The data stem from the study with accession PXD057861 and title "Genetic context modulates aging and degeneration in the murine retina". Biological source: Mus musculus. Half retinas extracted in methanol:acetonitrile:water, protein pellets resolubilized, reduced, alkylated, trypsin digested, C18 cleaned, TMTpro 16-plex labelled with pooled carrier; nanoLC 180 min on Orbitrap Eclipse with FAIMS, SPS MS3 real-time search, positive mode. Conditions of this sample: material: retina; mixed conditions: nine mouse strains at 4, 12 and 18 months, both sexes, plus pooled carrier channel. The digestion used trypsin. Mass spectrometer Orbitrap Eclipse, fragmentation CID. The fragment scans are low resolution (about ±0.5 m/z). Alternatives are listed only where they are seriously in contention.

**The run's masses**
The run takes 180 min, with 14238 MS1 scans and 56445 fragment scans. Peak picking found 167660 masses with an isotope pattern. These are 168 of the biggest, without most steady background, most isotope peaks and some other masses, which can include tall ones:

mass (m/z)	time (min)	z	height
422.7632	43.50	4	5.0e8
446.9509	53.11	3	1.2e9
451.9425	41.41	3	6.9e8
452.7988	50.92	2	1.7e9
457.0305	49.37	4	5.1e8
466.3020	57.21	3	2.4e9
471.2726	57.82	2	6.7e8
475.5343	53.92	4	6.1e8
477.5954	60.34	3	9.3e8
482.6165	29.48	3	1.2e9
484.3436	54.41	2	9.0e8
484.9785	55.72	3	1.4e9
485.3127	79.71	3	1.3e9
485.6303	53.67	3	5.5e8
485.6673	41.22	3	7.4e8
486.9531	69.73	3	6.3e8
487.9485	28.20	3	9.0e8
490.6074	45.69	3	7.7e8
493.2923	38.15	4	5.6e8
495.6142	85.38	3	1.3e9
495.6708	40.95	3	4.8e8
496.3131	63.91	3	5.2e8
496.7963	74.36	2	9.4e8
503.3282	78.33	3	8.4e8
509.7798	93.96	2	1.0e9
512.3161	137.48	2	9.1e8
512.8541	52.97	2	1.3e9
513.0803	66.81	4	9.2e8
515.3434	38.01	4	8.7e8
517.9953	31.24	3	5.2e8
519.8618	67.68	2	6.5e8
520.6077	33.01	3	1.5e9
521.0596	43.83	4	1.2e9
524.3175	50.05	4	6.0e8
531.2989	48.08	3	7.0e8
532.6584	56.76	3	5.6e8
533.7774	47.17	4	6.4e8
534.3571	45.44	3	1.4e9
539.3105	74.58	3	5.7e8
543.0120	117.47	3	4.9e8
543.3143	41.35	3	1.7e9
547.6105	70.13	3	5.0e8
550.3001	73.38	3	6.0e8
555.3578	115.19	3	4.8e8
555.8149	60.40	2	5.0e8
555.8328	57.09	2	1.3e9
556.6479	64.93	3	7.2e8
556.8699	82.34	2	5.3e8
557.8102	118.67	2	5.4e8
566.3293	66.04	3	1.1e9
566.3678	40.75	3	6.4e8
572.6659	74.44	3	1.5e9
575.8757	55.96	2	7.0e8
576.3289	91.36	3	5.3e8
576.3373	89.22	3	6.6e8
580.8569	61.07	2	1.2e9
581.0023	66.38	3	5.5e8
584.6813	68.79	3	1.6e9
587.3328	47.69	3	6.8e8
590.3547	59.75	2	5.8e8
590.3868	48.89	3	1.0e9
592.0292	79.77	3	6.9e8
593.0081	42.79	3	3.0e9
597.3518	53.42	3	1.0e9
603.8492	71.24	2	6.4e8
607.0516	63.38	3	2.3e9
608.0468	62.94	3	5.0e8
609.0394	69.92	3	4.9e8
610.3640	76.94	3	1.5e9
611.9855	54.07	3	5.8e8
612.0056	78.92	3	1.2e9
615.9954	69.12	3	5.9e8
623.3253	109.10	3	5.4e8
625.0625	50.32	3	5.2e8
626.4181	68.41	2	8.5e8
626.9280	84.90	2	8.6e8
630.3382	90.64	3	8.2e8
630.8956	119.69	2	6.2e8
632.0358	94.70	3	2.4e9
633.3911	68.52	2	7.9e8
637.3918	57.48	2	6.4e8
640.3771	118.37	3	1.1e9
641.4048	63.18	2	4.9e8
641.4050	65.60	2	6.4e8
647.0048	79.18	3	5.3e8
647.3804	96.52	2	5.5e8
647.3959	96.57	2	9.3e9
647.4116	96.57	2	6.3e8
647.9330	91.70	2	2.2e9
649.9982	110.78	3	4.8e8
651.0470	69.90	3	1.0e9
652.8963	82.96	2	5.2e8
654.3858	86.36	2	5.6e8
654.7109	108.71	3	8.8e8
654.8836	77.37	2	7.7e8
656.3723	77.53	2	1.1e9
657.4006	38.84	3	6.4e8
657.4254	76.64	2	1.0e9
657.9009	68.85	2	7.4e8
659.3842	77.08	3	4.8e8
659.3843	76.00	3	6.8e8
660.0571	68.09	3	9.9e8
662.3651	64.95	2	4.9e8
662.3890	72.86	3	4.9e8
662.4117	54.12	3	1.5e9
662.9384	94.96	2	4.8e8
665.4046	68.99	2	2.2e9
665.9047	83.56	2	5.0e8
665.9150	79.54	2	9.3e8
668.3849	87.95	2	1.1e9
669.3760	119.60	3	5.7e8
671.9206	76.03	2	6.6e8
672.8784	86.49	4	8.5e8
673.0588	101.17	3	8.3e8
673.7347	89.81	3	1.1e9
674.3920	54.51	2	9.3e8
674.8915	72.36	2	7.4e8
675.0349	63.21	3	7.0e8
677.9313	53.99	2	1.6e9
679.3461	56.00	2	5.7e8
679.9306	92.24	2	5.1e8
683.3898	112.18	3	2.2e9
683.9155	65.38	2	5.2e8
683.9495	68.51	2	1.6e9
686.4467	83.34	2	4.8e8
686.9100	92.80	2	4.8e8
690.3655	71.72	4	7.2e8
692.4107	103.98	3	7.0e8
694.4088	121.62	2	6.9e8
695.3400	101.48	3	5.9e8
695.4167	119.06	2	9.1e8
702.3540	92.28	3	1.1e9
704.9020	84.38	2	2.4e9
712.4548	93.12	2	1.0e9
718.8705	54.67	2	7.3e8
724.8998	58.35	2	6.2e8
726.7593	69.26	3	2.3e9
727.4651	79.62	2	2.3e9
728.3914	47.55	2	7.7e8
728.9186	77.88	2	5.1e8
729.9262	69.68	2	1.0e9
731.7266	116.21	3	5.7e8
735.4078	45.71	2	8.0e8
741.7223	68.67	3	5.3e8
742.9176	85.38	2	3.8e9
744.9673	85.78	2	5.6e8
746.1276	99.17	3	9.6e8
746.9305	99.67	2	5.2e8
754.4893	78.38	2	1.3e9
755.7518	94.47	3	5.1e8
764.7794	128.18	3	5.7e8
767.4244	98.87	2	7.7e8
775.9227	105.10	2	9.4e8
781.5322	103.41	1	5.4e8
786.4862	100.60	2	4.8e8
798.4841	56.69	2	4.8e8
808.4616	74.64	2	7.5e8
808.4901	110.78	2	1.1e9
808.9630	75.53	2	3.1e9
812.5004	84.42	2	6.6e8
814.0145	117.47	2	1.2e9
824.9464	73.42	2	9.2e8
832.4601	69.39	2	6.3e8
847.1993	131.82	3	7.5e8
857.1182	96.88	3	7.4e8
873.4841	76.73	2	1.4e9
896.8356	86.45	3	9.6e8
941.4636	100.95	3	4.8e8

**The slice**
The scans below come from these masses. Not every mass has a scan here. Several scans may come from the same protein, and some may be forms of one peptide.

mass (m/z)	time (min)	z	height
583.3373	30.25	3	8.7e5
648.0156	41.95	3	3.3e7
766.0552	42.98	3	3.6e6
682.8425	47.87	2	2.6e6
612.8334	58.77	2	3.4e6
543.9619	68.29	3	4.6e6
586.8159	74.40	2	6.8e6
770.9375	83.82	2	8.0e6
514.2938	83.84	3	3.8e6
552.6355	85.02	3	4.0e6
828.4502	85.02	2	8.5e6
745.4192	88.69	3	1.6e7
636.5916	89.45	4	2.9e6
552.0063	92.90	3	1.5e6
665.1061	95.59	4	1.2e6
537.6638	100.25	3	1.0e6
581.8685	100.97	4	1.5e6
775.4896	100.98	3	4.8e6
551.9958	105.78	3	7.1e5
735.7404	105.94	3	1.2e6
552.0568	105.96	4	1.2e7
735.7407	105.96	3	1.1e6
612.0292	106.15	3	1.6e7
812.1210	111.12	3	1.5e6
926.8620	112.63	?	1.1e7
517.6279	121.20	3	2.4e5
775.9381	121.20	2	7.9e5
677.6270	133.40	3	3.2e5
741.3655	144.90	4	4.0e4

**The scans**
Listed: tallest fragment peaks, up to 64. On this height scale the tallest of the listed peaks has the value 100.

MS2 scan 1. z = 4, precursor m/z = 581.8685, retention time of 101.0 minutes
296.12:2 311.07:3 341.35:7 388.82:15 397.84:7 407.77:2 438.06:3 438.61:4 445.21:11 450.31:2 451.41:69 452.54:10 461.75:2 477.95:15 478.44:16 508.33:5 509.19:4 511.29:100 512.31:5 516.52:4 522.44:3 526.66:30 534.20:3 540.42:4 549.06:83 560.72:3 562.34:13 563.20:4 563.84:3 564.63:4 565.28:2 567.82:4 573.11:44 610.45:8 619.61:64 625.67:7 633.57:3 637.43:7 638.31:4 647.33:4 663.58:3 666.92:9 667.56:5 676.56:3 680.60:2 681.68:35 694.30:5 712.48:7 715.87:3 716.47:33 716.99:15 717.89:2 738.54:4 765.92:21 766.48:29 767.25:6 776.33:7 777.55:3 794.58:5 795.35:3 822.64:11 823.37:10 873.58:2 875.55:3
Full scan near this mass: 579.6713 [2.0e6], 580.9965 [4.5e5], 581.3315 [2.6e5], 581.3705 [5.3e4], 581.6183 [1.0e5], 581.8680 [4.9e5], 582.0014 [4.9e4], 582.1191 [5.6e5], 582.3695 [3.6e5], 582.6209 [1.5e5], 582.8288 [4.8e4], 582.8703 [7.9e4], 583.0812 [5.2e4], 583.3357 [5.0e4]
Candidates, best first:
  [TMTpro]-QWK[TMTpro]PALVVLTEK[TMTpro], probability 99%
What each peak is:
- y(1), 451.41
- y(1) M+1, 452.54
- b(3)^2, 526.66
- b(2), 619.61
- b(6)^2, 666.92
- y(3), 681.68
- b(7)^2, 716.47
- b(8)^2, 766.48
- b(9)^2, 822.64

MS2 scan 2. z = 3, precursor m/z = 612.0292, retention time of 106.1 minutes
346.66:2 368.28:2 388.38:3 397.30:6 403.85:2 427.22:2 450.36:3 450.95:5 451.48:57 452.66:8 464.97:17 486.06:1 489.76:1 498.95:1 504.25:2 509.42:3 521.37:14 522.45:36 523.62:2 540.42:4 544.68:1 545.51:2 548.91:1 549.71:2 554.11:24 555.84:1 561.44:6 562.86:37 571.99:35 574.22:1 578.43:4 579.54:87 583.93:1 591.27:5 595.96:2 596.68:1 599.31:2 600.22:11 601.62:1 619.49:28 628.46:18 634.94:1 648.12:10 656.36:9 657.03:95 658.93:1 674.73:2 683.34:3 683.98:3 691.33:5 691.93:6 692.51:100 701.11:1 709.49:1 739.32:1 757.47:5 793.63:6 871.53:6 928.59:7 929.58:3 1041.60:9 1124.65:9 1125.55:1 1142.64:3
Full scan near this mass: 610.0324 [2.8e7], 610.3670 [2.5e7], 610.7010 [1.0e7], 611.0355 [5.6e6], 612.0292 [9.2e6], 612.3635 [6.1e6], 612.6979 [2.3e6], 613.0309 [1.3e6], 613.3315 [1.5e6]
Candidates, best first:
  [TMTpro]-GFFTNGLTLGAK[TMTpro], probability 99%
What each peak is:
- y(5)^2, 397.30
- y(1), 451.48
- y(1) M+1, 452.66
- b(6)^2, 464.97
- b(2), 509.42
- b(7)^2, 521.37
- y(2), 522.45
- y(2) M+1, 523.62
- y(3)-H2O, 561.44
- b(8)-H2O^2, 562.86
- b(8)^2, 571.99
- y(3), 579.54
- b(9)-H2O^2, 619.49
- a(3) or b(9)^2, 628.46
- b(10)-H2O^2, 648.12
- b(3), 656.36
- b(10)^2, 657.03
- y(4), 692.51
- b(4), 757.47
- y(5), 793.63
- b(5), 871.53
- b(6), 928.59
- b(6) M+1, 929.58
- b(7), 1041.60
- b(8)-H2O, 1124.65
- b(8)-H2O M+1, 1125.55
- b(8), 1142.64

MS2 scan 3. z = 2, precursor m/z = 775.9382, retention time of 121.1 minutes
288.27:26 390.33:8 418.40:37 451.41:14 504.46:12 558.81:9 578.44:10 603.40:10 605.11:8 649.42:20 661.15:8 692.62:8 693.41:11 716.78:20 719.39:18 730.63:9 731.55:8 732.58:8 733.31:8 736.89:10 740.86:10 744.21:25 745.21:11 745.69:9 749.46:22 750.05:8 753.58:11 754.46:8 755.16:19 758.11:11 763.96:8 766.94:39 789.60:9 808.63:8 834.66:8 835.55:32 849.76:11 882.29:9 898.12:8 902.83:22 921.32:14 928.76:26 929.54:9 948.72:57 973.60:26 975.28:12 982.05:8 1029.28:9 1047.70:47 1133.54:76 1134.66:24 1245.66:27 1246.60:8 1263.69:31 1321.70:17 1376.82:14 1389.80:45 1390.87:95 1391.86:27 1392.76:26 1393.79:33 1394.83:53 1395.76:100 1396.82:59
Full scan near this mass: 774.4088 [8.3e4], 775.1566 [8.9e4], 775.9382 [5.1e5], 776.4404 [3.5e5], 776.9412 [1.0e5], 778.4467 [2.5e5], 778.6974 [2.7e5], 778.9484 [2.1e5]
Candidates, best first:
  [TMTpro]-LC[Carbamidomethyl]AWLVSELR, probability 99%
What each peak is:
- y(2), 288.27
- a(1), 390.33
- b(1), 418.40
- y(4), 504.46
- b(2), 578.44
- y(5), 603.40
- b(3), 649.42
- parent-H2O^2, 766.94
- b(4), 835.55
- b(5), 948.72
- y(8), 973.60
- b(6), 1047.70
- y(9), 1133.54
- b(8)-H2O, 1245.66
- b(8)-H2O M+1, 1246.60
- b(8), 1263.69
- b(9), 1376.82

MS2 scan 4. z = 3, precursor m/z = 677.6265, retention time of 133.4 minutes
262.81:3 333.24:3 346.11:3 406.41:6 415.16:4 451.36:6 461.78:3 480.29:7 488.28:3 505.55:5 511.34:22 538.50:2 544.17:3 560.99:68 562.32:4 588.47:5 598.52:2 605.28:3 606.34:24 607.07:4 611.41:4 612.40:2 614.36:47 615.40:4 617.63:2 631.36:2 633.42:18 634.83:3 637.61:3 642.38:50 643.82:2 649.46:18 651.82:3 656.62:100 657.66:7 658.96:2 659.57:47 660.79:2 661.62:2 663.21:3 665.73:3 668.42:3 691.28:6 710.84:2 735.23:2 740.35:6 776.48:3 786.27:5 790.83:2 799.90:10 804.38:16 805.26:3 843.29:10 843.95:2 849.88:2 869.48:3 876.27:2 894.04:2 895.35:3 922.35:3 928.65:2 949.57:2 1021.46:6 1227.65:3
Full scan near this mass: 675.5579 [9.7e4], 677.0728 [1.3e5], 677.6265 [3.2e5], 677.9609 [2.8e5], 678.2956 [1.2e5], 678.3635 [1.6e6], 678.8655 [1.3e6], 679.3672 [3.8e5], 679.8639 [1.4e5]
Candidates, best first:
  [Acetyl]-SDTSEEIPNFEEMFASR, probability 99%
What each peak is:
- y(3), 333.24
- b(3), 346.11
- b(4)-H2O, 415.16
- b(8)^2, 451.36
- y(4), 480.29
- b(5), 562.32
- y(5), 611.41
- y(10)^2, 614.36
- b(6), 691.28
- b(12)^2, 710.84
- y(6), 740.35
- y(13)^2, 799.90
- b(7), 804.38
- b(7) M+1, 805.26
- y(14)^2, 843.29
- b(14)^2, 849.88
- y(7), 869.48
- y(15)^2, 894.04
- y(10), 1227.65

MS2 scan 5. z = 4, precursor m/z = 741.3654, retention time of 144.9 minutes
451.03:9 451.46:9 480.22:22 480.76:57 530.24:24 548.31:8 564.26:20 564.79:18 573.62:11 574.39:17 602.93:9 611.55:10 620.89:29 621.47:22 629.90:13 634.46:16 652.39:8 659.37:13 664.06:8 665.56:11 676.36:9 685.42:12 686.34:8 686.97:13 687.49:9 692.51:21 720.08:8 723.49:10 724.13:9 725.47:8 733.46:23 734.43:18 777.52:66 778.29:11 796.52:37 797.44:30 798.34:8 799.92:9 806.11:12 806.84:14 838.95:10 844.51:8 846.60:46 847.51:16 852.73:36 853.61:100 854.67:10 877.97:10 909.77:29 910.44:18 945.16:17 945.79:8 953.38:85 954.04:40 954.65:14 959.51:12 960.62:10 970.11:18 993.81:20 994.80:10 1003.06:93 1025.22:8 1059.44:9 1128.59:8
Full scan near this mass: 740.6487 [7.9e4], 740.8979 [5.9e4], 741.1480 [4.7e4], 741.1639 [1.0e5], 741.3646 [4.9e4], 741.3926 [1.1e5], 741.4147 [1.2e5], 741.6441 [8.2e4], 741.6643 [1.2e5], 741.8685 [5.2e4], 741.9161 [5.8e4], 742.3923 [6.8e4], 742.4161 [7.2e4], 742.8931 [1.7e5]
Candidates, best first:
  [TMTpro]-EALDIIVSLLDEHGQGGNYYEDAH, probability 90%
What each peak is:
- y(5), 634.46
- b(4), 733.46
- y(14)^2, 796.52
- b(5), 846.60
- b(5) M+1, 847.51
- y(15)^2, 852.73
- y(16)^2, 909.77
- y(17)^2, 953.38
- b(6), 959.51
- b(6) M+1, 960.62
- y(19)^2, 1059.44

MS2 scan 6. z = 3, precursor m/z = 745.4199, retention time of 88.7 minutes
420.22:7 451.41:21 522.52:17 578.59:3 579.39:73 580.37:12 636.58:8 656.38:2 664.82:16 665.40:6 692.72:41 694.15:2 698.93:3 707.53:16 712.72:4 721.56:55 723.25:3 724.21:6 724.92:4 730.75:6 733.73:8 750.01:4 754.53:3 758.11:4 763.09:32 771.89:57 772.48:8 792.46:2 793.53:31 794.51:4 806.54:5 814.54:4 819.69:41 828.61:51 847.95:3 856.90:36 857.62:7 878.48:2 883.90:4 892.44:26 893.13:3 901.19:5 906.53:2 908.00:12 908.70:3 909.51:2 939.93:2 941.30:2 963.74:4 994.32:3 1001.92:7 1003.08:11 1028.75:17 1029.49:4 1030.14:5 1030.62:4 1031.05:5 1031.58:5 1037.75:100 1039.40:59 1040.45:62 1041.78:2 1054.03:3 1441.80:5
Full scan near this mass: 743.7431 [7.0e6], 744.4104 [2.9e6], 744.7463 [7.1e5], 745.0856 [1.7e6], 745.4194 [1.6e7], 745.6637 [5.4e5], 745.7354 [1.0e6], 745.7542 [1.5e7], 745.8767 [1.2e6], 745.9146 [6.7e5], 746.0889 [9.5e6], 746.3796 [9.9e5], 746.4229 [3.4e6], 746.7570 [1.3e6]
Compared with scan 2, the neutral mass is about 400.17 Da heavier. Shared peaks include scan 2's y(1), y(2), y(3), y(4) and y(5). Moved by the same mass, divided by the ion's charge: scan 2's b(6)^2 to 664.82 (b(9)^2 here), b(7) to 1441.80 (b(10) here), b(7)^2 to 721.56 (b(10)^2 here), b(8)^2 to 771.89 (b(11)^2 here), b(10)^2 to 856.90 (b(13)^2 here).
Candidates, best first:
  [TMTpro]-DREGFFTNGLTLGAK[TMTpro], probability 99%
What each peak is:
- b(1), 420.22
- y(1), 451.41
- y(2), 522.52
- y(3), 579.39
- y(3) M+1, 580.37
- b(8)^2, 636.58
- b(9)^2, 664.82
- y(4), 692.72
- b(10)^2, 721.56
- b(11)-H2O^2, 763.09
- b(11)^2, 771.89
- y(5), 793.53
- y(5) M+1, 794.51
- b(12)-H2O^2, 819.69
- b(12)^2, 828.61
- b(13)^2, 856.90
- b(14)^2 or b(5)-NH3, 892.44
- y(6), 906.53
- y(14)^2, 908.00
- y(7), 963.74
- a(6), 1028.75
- b(10), 1441.80

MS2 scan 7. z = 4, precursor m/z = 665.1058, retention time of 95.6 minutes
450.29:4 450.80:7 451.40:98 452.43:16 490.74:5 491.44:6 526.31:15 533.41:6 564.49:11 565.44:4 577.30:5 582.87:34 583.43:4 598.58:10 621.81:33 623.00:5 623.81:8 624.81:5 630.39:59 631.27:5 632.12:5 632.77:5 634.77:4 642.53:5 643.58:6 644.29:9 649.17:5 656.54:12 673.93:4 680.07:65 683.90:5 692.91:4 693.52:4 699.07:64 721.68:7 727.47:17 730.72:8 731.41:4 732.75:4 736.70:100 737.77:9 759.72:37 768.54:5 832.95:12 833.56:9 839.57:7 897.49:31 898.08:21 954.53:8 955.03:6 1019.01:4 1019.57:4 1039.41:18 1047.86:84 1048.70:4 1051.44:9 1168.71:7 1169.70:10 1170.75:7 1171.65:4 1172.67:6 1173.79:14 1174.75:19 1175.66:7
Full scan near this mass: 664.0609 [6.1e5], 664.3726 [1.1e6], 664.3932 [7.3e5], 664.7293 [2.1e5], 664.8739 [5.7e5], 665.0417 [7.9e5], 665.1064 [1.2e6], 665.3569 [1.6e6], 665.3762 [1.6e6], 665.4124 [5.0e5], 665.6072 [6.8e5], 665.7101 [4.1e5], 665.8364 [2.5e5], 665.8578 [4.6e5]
Candidates, best first:
  [TMTpro]-ANAAAYLQHLC[Carbamidomethyl]FENEGIK[TMTpro], probability 99%
What each peak is:
- y(1), 451.40
- y(1) M+1, 452.43
- a(3), 533.41
- y(2), 564.49
- y(2) M+1, 565.44
- b(11)^2, 759.72
- b(12)^2, 832.95
- b(13)^2, 897.49
- b(14)^2, 954.53
- b(15)^2, 1019.01
- b(16)^2, 1047.86

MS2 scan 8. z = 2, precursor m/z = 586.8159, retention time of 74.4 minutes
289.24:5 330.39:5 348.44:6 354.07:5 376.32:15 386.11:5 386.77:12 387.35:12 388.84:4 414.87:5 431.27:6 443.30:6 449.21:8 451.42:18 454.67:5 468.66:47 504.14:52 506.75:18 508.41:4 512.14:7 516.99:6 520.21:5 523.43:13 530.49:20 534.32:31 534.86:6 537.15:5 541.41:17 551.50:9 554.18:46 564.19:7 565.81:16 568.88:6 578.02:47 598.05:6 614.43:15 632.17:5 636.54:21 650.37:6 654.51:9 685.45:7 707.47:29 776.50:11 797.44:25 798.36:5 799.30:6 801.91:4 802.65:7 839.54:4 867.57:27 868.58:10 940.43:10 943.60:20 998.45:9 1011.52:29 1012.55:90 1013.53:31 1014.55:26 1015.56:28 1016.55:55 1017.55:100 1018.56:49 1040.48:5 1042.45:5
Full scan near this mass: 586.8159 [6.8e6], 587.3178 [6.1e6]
Candidates, best first:
  [TMTpro]-AFLAC[Carbamidomethyl]MR, probability 90%
What each peak is:
- y(2)-NH3, 289.24
- a(1), 348.44
- b(1), 376.32
- y(3)-NH3, 449.21
- y(4)-NH3, 520.21
- b(2), 523.43
- parent-H2O^2, 578.02
- b(3), 636.54
- y(5), 650.37
- b(4), 707.47
- y(6), 797.44
- y(6) M+1, 798.36
- a(5), 839.54
- b(5), 867.57
- b(5) M+1, 868.58
- b(6), 998.45

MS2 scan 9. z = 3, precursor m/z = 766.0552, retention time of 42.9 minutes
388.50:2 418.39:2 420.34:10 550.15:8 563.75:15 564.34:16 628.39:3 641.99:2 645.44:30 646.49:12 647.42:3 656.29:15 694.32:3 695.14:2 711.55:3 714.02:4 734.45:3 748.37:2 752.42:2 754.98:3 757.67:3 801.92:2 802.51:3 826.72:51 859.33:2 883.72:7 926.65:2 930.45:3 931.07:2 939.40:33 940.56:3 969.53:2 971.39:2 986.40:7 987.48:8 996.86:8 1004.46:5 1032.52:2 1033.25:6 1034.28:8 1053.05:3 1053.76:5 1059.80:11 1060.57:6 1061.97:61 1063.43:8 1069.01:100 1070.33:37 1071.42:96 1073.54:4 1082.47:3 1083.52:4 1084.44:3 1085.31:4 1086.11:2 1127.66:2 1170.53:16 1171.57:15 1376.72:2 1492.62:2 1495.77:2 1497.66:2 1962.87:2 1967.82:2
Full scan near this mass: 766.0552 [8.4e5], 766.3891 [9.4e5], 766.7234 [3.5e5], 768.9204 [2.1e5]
Candidates, best first:
  [TMTpro]-DC[Carbamidomethyl]NK[TMTpro]PSPEDNIQDR, probability 99%
What each peak is:
- b(1), 420.34
- b(4)^2, 563.75
- y(5)-NH3, 628.39
- y(5), 645.44
- y(5) M+1, 646.49
- b(6)^2, 656.29
- b(3), 694.32
- b(9)^2, 826.72
- b(10)^2, 883.72
- y(13)^2, 939.40
- y(8), 986.40
- b(13)^2, 1061.97
- y(9), 1073.54
- y(10), 1170.53
- y(10) M+1, 1171.57

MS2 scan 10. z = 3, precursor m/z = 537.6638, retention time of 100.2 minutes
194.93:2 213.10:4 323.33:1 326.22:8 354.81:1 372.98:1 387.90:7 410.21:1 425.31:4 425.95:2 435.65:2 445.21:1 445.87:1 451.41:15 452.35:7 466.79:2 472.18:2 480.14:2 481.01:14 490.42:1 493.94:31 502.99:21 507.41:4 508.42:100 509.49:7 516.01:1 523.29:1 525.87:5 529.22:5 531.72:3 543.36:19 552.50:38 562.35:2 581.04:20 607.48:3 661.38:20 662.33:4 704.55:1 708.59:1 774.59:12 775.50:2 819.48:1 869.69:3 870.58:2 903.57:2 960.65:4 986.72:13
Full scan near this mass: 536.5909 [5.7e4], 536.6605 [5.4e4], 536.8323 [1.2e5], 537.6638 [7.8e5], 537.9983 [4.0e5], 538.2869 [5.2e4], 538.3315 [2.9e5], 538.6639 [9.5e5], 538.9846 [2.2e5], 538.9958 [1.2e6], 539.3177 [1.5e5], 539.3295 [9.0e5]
Candidates, best first:
  [TMTpro]-AWVLETVGK[TMTpro], probability 99%
What each peak is:
- b(4)^2, 387.90
- y(1), 451.41
- b(6)-H2O^2, 493.94
- b(6)^2, 502.99
- y(2), 508.42
- y(2) M+1, 509.49
- parent-H2O^3, 531.72
- b(7)-H2O^2, 543.36
- b(7)^2, 552.50
- b(8)^2, 581.04
- y(3), 607.48
- b(3), 661.38
- b(3) M+1, 662.33
- b(4), 774.59
- b(4) M+1, 775.50
- b(5), 903.57
- b(6)-H2O, 986.72

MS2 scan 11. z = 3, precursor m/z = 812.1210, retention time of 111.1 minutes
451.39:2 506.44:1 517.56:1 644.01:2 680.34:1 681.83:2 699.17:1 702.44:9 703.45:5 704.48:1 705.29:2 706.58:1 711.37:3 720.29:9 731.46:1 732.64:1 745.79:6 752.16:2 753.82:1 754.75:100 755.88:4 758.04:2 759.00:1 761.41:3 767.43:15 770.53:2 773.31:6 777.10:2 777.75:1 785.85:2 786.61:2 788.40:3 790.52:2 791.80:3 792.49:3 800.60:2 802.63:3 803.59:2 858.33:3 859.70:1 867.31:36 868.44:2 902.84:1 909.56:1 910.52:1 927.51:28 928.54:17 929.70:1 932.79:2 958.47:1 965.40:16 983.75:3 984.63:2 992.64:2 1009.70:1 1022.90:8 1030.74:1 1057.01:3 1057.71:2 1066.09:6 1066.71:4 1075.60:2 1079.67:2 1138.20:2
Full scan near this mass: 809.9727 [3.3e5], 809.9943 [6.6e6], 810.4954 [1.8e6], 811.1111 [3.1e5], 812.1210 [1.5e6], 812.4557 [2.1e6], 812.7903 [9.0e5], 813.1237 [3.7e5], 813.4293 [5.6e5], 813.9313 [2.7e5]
Candidates, best first:
  [TMTpro]-LVDAVGDTK[TMTpro]PQPVDSWV, probability 99%
What each peak is:
- y(6), 702.44
- b(9)^2, 754.75
- y(11)^2, 788.40
- b(5), 802.63
- b(5) M+1, 803.59
- b(11)^2, 867.31
- y(8), 927.51
- y(8) M+1, 928.54
- b(13)^2, 965.40
- b(14)^2, 1022.90
- b(15)^2, 1066.09

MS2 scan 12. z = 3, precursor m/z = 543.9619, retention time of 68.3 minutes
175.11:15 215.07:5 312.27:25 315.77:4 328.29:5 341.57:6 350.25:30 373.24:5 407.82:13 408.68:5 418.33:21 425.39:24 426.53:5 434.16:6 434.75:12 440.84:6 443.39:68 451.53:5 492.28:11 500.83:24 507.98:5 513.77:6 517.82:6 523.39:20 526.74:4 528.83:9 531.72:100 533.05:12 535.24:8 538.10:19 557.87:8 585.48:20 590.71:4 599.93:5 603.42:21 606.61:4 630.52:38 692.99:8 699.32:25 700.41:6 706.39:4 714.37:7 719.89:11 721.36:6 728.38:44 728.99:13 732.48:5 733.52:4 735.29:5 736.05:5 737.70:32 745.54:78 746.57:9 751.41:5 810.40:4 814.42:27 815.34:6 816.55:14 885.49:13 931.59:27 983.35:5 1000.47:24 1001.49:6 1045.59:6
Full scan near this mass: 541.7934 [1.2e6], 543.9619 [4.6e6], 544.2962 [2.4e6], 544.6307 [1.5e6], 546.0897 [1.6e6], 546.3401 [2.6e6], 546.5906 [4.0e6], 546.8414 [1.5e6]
Candidates, best first:
  [TMTpro]-LLVDADNC[Carbamidomethyl]LHR, probability 99%
What each peak is:
- y(1), 175.11
- y(2), 312.27
- y(5)^2, 350.25
- y(6)^2, 407.82
- b(1), 418.33
- y(3), 425.39
- y(3) M+1, 426.53
- y(7)^2, 443.39
- y(8)^2, 500.83
- b(7)^2, 523.39
- parent-H2O^3, 538.10
- y(4), 585.48
- b(8)^2, 603.42
- b(3), 630.52
- y(5), 699.32
- y(5) M+1, 700.41
- b(10)^2, 728.38
- b(4), 745.54
- b(4) M+1, 746.57
- y(6), 814.42
- y(6) M+1, 815.34
- b(5), 816.55
- y(7), 885.49
- b(6), 931.59
- y(8), 1000.47
- y(8) M+1, 1001.49
- b(7), 1045.59

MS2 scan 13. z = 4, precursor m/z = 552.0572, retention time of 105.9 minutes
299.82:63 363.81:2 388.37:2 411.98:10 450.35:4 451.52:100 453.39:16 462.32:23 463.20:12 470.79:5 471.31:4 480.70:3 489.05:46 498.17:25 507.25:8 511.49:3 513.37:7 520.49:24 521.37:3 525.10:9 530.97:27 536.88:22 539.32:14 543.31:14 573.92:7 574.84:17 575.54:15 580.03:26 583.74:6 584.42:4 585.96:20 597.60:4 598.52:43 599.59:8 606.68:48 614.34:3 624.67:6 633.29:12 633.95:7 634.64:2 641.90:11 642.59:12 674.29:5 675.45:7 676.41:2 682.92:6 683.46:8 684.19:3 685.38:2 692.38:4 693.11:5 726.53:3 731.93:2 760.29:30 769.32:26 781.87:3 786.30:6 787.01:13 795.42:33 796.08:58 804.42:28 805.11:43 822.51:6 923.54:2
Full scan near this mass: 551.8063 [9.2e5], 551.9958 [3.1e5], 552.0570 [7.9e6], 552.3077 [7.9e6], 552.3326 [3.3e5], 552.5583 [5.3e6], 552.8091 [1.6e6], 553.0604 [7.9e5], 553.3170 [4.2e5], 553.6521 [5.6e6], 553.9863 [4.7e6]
Candidates, best first:
  [TMTpro]-SAPDFTATAVVDGAFK[TMTpro], probability 99%
What each peak is:
- y(2)^2, 299.82
- y(1), 451.52
- y(7)^2, 520.49
- b(8)-H2O^2, 539.32
- b(9)-H2O^2, 574.84
- y(2), 598.52
- y(2) M+1, 599.59
- y(9)^2, 606.68
- y(10)^2, 641.90
- b(4), 675.45
- b(4) M+1, 676.41
- y(11)^2, 692.38
- y(4), 726.53
- b(13)^2, 769.32
- b(14)-H2O^2, 795.42
- b(14)^2 or b(5)-H2O, 804.42
- b(5), 822.51

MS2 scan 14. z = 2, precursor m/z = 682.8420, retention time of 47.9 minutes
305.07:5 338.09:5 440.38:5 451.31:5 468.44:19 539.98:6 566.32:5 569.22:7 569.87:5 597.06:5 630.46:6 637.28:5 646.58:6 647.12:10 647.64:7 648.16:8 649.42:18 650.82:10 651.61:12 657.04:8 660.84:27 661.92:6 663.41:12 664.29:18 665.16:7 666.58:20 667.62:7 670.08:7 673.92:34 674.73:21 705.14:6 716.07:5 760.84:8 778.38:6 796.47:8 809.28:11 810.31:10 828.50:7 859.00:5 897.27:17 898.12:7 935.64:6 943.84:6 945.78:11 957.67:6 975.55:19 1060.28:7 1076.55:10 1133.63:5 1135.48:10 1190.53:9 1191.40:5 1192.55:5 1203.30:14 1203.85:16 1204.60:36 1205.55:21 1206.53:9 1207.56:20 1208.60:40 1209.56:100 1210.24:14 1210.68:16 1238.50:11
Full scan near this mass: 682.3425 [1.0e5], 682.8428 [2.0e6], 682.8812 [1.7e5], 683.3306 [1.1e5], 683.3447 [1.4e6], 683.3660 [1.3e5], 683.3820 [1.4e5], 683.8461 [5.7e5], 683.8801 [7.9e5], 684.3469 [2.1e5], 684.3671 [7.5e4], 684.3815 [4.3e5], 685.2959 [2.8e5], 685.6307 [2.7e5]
Candidates, best first:
  [TMTpro]-YTDGSFTNR, probability 99%
What each peak is:
- b(1), 468.44
- b(2), 569.22
- y(6)-H2O, 663.41
- y(6)-NH3, 664.29
- y(6)-NH3 M+1, 665.16
- b(3)-H2O, 666.58
- b(3)-H2O M+1, 667.62
- parent-H2O^2, 673.92
- y(7)-H2O, 778.38
- y(7), 796.47
- b(5), 828.50
- y(8), 897.27
- y(8) M+1, 898.12
- b(6)-H2O, 957.67
- b(6), 975.55
- b(7), 1076.55
- b(8), 1190.53
- b(8) M+1, 1191.40

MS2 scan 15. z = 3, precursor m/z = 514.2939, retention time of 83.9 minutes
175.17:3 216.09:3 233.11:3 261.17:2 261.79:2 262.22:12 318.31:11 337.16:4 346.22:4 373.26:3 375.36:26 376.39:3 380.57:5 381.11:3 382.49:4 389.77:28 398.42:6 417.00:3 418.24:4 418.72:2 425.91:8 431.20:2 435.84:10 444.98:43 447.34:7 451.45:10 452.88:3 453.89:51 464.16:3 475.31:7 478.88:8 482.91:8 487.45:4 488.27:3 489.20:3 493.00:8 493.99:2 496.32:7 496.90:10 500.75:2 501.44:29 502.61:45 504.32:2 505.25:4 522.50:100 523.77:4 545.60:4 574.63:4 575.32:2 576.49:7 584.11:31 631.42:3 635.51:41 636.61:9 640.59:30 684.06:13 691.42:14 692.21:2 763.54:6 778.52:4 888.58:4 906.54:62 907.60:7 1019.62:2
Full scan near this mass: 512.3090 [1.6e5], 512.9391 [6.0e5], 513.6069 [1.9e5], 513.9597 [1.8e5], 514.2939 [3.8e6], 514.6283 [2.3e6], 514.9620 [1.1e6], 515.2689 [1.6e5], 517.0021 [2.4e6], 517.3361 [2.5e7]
Candidates, best first:
  [TMTpro]-LGTDSQIFISR, probability 99%
What each peak is:
- y(1), 175.17
- y(2), 262.22
- y(5)^2, 318.31
- y(3), 375.36
- y(3) M+1, 376.39
- y(6)^2, 382.49
- b(5)^2, 389.77
- y(7)^2, 425.91
- b(6)-H2O^2, 444.98
- a(2), 447.34
- b(6)^2, 453.89
- b(2), 475.31
- b(7)-H2O^2, 501.44
- y(4)-H2O, 504.32
- y(4), 522.50
- b(3), 576.49
- b(8)^2, 584.11
- y(5), 635.51
- y(5) M+1, 636.61
- b(9)^2, 640.59
- b(10)^2, 684.06
- b(4), 691.42
- y(6), 763.54
- b(5), 778.52
- b(6)-H2O, 888.58
- b(6), 906.54
- b(6) M+1, 907.60
- b(7), 1019.62

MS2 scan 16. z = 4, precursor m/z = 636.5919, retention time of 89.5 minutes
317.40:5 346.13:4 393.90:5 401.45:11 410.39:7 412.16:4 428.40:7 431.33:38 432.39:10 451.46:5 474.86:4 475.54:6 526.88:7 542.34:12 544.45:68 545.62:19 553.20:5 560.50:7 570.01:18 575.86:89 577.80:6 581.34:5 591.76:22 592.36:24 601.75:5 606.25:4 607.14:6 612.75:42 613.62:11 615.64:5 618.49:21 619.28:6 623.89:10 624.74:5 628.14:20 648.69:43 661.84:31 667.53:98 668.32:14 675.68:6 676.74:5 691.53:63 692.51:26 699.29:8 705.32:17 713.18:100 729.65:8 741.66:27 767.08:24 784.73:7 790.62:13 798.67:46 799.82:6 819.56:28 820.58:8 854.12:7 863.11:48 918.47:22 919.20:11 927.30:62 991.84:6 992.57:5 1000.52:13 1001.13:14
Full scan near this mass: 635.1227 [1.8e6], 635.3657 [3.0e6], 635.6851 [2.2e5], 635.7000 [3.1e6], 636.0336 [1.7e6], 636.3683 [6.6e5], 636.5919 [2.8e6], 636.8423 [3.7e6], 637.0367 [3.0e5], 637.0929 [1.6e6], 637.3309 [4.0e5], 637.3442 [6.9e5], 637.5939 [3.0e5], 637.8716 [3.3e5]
Candidates, best first: not identified

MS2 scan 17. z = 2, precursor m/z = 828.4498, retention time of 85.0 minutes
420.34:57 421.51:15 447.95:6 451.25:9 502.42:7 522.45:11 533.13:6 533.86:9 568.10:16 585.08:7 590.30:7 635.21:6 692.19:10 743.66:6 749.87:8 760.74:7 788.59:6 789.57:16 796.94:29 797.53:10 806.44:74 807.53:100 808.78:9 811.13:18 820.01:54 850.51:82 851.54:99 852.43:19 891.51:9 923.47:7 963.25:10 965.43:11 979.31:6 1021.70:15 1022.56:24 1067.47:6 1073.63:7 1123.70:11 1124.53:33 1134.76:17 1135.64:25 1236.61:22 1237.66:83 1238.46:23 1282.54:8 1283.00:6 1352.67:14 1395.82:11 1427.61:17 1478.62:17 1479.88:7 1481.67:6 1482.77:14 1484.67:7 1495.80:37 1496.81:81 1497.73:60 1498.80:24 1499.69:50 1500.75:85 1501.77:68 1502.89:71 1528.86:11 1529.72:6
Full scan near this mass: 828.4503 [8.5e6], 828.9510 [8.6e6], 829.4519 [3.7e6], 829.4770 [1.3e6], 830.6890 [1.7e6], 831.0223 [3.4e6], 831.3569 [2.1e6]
Relative to scan 15, this peptide measures about 115.03 Da heavier. Shared peaks include that scan's y(4) and y(5). Moved by the same mass: that scan's b(2) to 590.30 (b(3) here), b(4) to 806.44 (b(5) here), b(6) to 1021.70 (b(7) here), b(7) to 1134.76 (b(8) here).
Candidates, best first:
  [TMTpro]-DLGTDSQIFISR, probability 99%
What each peak is:
- b(1), 420.34
- b(1) M+1, 421.51
- y(4), 522.45
- b(2), 533.13
- y(9)^2, 533.86
- b(3), 590.30
- y(5), 635.21
- b(5)-H2O, 788.59
- b(5), 806.44
- y(7), 850.51
- y(8), 965.43
- b(7), 1021.70
- y(10), 1123.70
- b(8), 1134.76
- y(11), 1236.61
- b(11), 1481.67

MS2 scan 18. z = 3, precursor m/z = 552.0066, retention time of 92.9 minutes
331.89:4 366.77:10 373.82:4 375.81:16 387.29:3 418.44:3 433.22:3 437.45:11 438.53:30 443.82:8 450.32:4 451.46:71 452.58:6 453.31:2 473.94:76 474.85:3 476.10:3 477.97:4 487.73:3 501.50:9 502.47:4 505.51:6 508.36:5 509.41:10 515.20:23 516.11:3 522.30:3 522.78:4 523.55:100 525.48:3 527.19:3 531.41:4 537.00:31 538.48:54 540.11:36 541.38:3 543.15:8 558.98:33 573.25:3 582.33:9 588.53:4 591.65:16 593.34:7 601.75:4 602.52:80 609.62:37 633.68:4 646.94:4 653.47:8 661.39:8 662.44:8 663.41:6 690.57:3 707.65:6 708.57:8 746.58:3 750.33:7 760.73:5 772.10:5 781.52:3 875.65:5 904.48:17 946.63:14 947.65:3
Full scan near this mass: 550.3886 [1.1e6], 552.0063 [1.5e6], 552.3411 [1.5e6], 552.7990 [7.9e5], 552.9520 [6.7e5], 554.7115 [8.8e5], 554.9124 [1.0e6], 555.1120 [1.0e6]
Candidates, best first:
  [TMTpro]-QSLLEAVASK[TMTpro], probability 99%
What each peak is:
- b(5)^2, 438.53
- y(1), 451.46
- y(1) M+1, 452.58
- b(6)^2, 473.94
- b(7)^2, 523.55
- y(2), 538.48
- b(8)^2, 558.98
- b(9)^2, 602.52
- y(3), 609.62
- y(4)-H2O, 690.57
- y(4), 708.57
- b(4), 746.58
- b(5), 875.65
- b(6), 946.63
- b(6) M+1, 947.65

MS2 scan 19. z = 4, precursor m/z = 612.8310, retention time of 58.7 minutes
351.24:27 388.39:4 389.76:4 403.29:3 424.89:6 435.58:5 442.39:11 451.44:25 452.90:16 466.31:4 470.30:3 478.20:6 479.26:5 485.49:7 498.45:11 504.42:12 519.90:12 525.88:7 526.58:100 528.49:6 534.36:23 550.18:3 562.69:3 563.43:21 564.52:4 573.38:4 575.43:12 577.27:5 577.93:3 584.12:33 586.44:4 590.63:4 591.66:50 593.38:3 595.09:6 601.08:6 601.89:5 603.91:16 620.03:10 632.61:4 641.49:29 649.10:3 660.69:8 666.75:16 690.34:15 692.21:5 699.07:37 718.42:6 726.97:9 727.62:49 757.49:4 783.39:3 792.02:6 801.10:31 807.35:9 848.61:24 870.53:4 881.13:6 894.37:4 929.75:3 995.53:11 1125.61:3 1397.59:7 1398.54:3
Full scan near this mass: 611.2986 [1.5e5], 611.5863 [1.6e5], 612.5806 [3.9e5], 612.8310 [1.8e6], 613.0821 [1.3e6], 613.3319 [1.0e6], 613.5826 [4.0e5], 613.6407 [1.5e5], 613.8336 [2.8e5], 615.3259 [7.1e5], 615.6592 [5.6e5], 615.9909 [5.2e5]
Candidates, best first:
  [TMTpro]-AQSPC[Carbamidomethyl]FGDDDPAK[TMTpro]K[TMTpro], probability 99%
What each peak is:
- y(2)^2, 442.39
- y(1), 451.44
- b(6)^2, 498.45
- b(2), 504.42
- y(4)^2 or b(7)^2, 526.58
- y(9)^3, 534.36
- a(3), 563.43
- b(3)-H2O, 573.38
- b(8)-H2O^2, 575.43
- y(5)^2 or b(8)^2, 584.12
- b(3), 591.66
- y(6)^2, 641.49
- y(7)^2, 699.07
- y(8)^2, 727.62
- y(9)^2, 801.10
- b(5), 848.61
- y(10)^2, 881.13
- y(11)^2, 929.75
- b(6), 995.53
- b(10), 1397.59
- b(10) M+1, 1398.54

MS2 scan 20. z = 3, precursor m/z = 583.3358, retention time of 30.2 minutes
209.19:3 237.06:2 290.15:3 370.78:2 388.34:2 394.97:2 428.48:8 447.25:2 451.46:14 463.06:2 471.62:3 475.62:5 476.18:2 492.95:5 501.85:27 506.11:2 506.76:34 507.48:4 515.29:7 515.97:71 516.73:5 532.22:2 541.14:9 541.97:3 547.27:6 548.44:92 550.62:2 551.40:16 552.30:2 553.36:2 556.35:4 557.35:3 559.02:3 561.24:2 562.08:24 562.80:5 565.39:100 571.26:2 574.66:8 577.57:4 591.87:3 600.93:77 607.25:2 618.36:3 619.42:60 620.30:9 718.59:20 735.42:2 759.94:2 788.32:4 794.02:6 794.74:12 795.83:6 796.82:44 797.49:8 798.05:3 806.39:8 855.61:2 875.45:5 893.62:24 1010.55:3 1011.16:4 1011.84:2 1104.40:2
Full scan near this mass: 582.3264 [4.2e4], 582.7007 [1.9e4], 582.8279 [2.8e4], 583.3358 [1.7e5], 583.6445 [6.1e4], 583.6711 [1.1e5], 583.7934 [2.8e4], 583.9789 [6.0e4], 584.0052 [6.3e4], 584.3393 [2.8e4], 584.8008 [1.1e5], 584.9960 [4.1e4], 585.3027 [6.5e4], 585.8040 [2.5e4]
Candidates, best first:
  [TMTpro]-SSQQASHVAPK[TMTpro], probability 99%
What each peak is:
- y(5)^2, 428.48
- y(1), 451.46
- b(7)^2, 515.97
- y(2), 548.44
- b(8)^2, 565.39
- parent-H2O^3, 577.57
- b(9)^2, 600.93
- b(3), 607.25
- y(3), 619.42
- y(3) M+1, 620.30
- y(4), 718.59
- b(4), 735.42
- b(5), 806.39
- y(5), 855.61
- b(6), 893.62

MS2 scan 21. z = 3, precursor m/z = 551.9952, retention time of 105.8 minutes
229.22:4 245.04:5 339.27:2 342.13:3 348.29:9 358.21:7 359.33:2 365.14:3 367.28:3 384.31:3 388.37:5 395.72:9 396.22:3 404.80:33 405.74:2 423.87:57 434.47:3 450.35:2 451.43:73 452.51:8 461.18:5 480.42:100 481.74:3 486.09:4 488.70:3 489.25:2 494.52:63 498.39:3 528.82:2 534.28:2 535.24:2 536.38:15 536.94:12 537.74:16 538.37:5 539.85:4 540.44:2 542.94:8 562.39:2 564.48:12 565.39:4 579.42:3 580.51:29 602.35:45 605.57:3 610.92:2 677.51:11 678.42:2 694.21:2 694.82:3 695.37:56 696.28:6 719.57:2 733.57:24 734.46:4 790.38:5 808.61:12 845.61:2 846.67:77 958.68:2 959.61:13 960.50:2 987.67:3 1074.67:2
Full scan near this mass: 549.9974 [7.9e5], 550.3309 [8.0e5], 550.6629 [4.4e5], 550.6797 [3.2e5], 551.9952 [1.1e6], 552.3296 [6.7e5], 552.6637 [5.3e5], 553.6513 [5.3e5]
Candidates, best first:
  [TMTpro]-ELWIIDEK[TMTpro], probability 99%
What each peak is:
- y(3)^2, 348.29
- y(4)^2, 404.80
- b(4)^2, 423.87
- y(1), 451.43
- y(1) M+1, 452.51
- b(5)^2, 480.42
- b(6)^2, 537.74
- y(2)-H2O, 562.39
- y(2), 580.51
- b(7)^2, 602.35
- y(3)-H2O, 677.51
- y(3)-H2O M+1, 678.42
- y(3), 695.37
- y(3) M+1, 696.28
- b(3), 733.57
- b(3) M+1, 734.46
- y(4), 808.61
- b(4), 846.67
- b(5), 959.61
- b(5) M+1, 960.50
- b(6), 1074.67

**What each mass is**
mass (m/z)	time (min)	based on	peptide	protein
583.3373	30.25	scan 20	[TMTpro]-SSQQASHVAPK[TMTpro]	a variant or close relative of Cp
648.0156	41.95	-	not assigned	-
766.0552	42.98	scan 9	[TMTpro]-DC[Carbamidomethyl]NK[TMTpro]PSPEDNIQDR	Cp
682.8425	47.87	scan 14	[TMTpro]-YTDGSFTNR	Cp
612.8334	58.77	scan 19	[TMTpro]-AQSPC[Carbamidomethyl]FGDDDPAK[TMTpro]K[TMTpro]	Scrn1
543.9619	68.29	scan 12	[TMTpro]-LLVDADNC[Carbamidomethyl]LHR	FAM120A
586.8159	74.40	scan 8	[TMTpro]-AFLAC[Carbamidomethyl]MR	FAM120A
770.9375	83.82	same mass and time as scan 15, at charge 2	[TMTpro]-LGTDSQIFISR	Gdi2
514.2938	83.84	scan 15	[TMTpro]-LGTDSQIFISR	Gdi2
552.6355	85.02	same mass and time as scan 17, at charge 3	[TMTpro]-DLGTDSQIFISR	Gdi2
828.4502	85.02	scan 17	[TMTpro]-DLGTDSQIFISR	Gdi2
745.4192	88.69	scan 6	[TMTpro]-DREGFFTNGLTLGAK[TMTpro]	Pfn2
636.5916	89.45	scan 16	not assigned	-
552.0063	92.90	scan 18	[TMTpro]-QSLLEAVASK[TMTpro]	Trappc12
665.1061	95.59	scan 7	[TMTpro]-ANAAAYLQHLC[Carbamidomethyl]FENEGIK[TMTpro]	Arvcf
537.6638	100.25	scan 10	[TMTpro]-AWVLETVGK[TMTpro]	Scrn1
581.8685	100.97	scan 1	[TMTpro]-QWK[TMTpro]PALVVLTEK[TMTpro]	Sntb1
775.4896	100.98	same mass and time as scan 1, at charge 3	[TMTpro]-QWK[TMTpro]PALVVLTEK[TMTpro]	Sntb1
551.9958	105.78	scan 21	[TMTpro]-ELWIIDEK[TMTpro]	Etfdh
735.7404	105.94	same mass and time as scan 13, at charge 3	[TMTpro]-SAPDFTATAVVDGAFK[TMTpro]	Prdx2
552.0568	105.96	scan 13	[TMTpro]-SAPDFTATAVVDGAFK[TMTpro]	Prdx2
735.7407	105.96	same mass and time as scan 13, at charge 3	[TMTpro]-SAPDFTATAVVDGAFK[TMTpro]	Prdx2
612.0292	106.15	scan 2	[TMTpro]-GFFTNGLTLGAK[TMTpro]	Pfn2
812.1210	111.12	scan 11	[TMTpro]-LVDAVGDTK[TMTpro]PQPVDSWV	Arvcf
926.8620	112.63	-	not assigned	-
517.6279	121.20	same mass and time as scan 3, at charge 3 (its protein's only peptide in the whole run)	[TMTpro]-LC[Carbamidomethyl]AWLVSELR	Fam98a (rests on one peptide)
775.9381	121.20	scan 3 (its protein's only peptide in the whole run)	[TMTpro]-LC[Carbamidomethyl]AWLVSELR	Fam98a (rests on one peptide)
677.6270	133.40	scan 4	[Acetyl]-SDTSEEIPNFEEMFASR	Ramac
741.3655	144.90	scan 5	[TMTpro]-EALDIIVSLLDEHGQGGNYYEDAH	Scrn1

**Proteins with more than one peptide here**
- Scans 2 and 6: 2 peptides of Profilin-2 (Pfn2, Q9JJV2). These scans cover residues 55-69 of its 140 residues.
- Scans 5, 10 and 19: 3 peptides of Secernin-1 (Scrn1, Q9CZC8). These scans cover residues 125-148, 165-173 and 320-333 of its 414 residues.
- Scans 7 and 11: 2 peptides of Splicing regulator ARVCF (Arvcf, P98203). These scans cover residues 378-395 and 946-962 of its 962 residues.
- Scans 8 and 12: 2 peptides of Constitutive coactivator of PPAR-gamma-like protein 1 (FAM120A, Q6A0A9). These scans cover residues 46-56 and 688-694 of its 1112 residues.
- Scans 9, 14 and 20: 3 peptides of Ceruloplasmin (Cp, Q61147) or of its close relatives.
- Scans 15 and 17: 2 peptides of Rab GDP dissociation inhibitor beta (Gdi2, Q61598). These scans cover residues 391-402 of its 445 residues.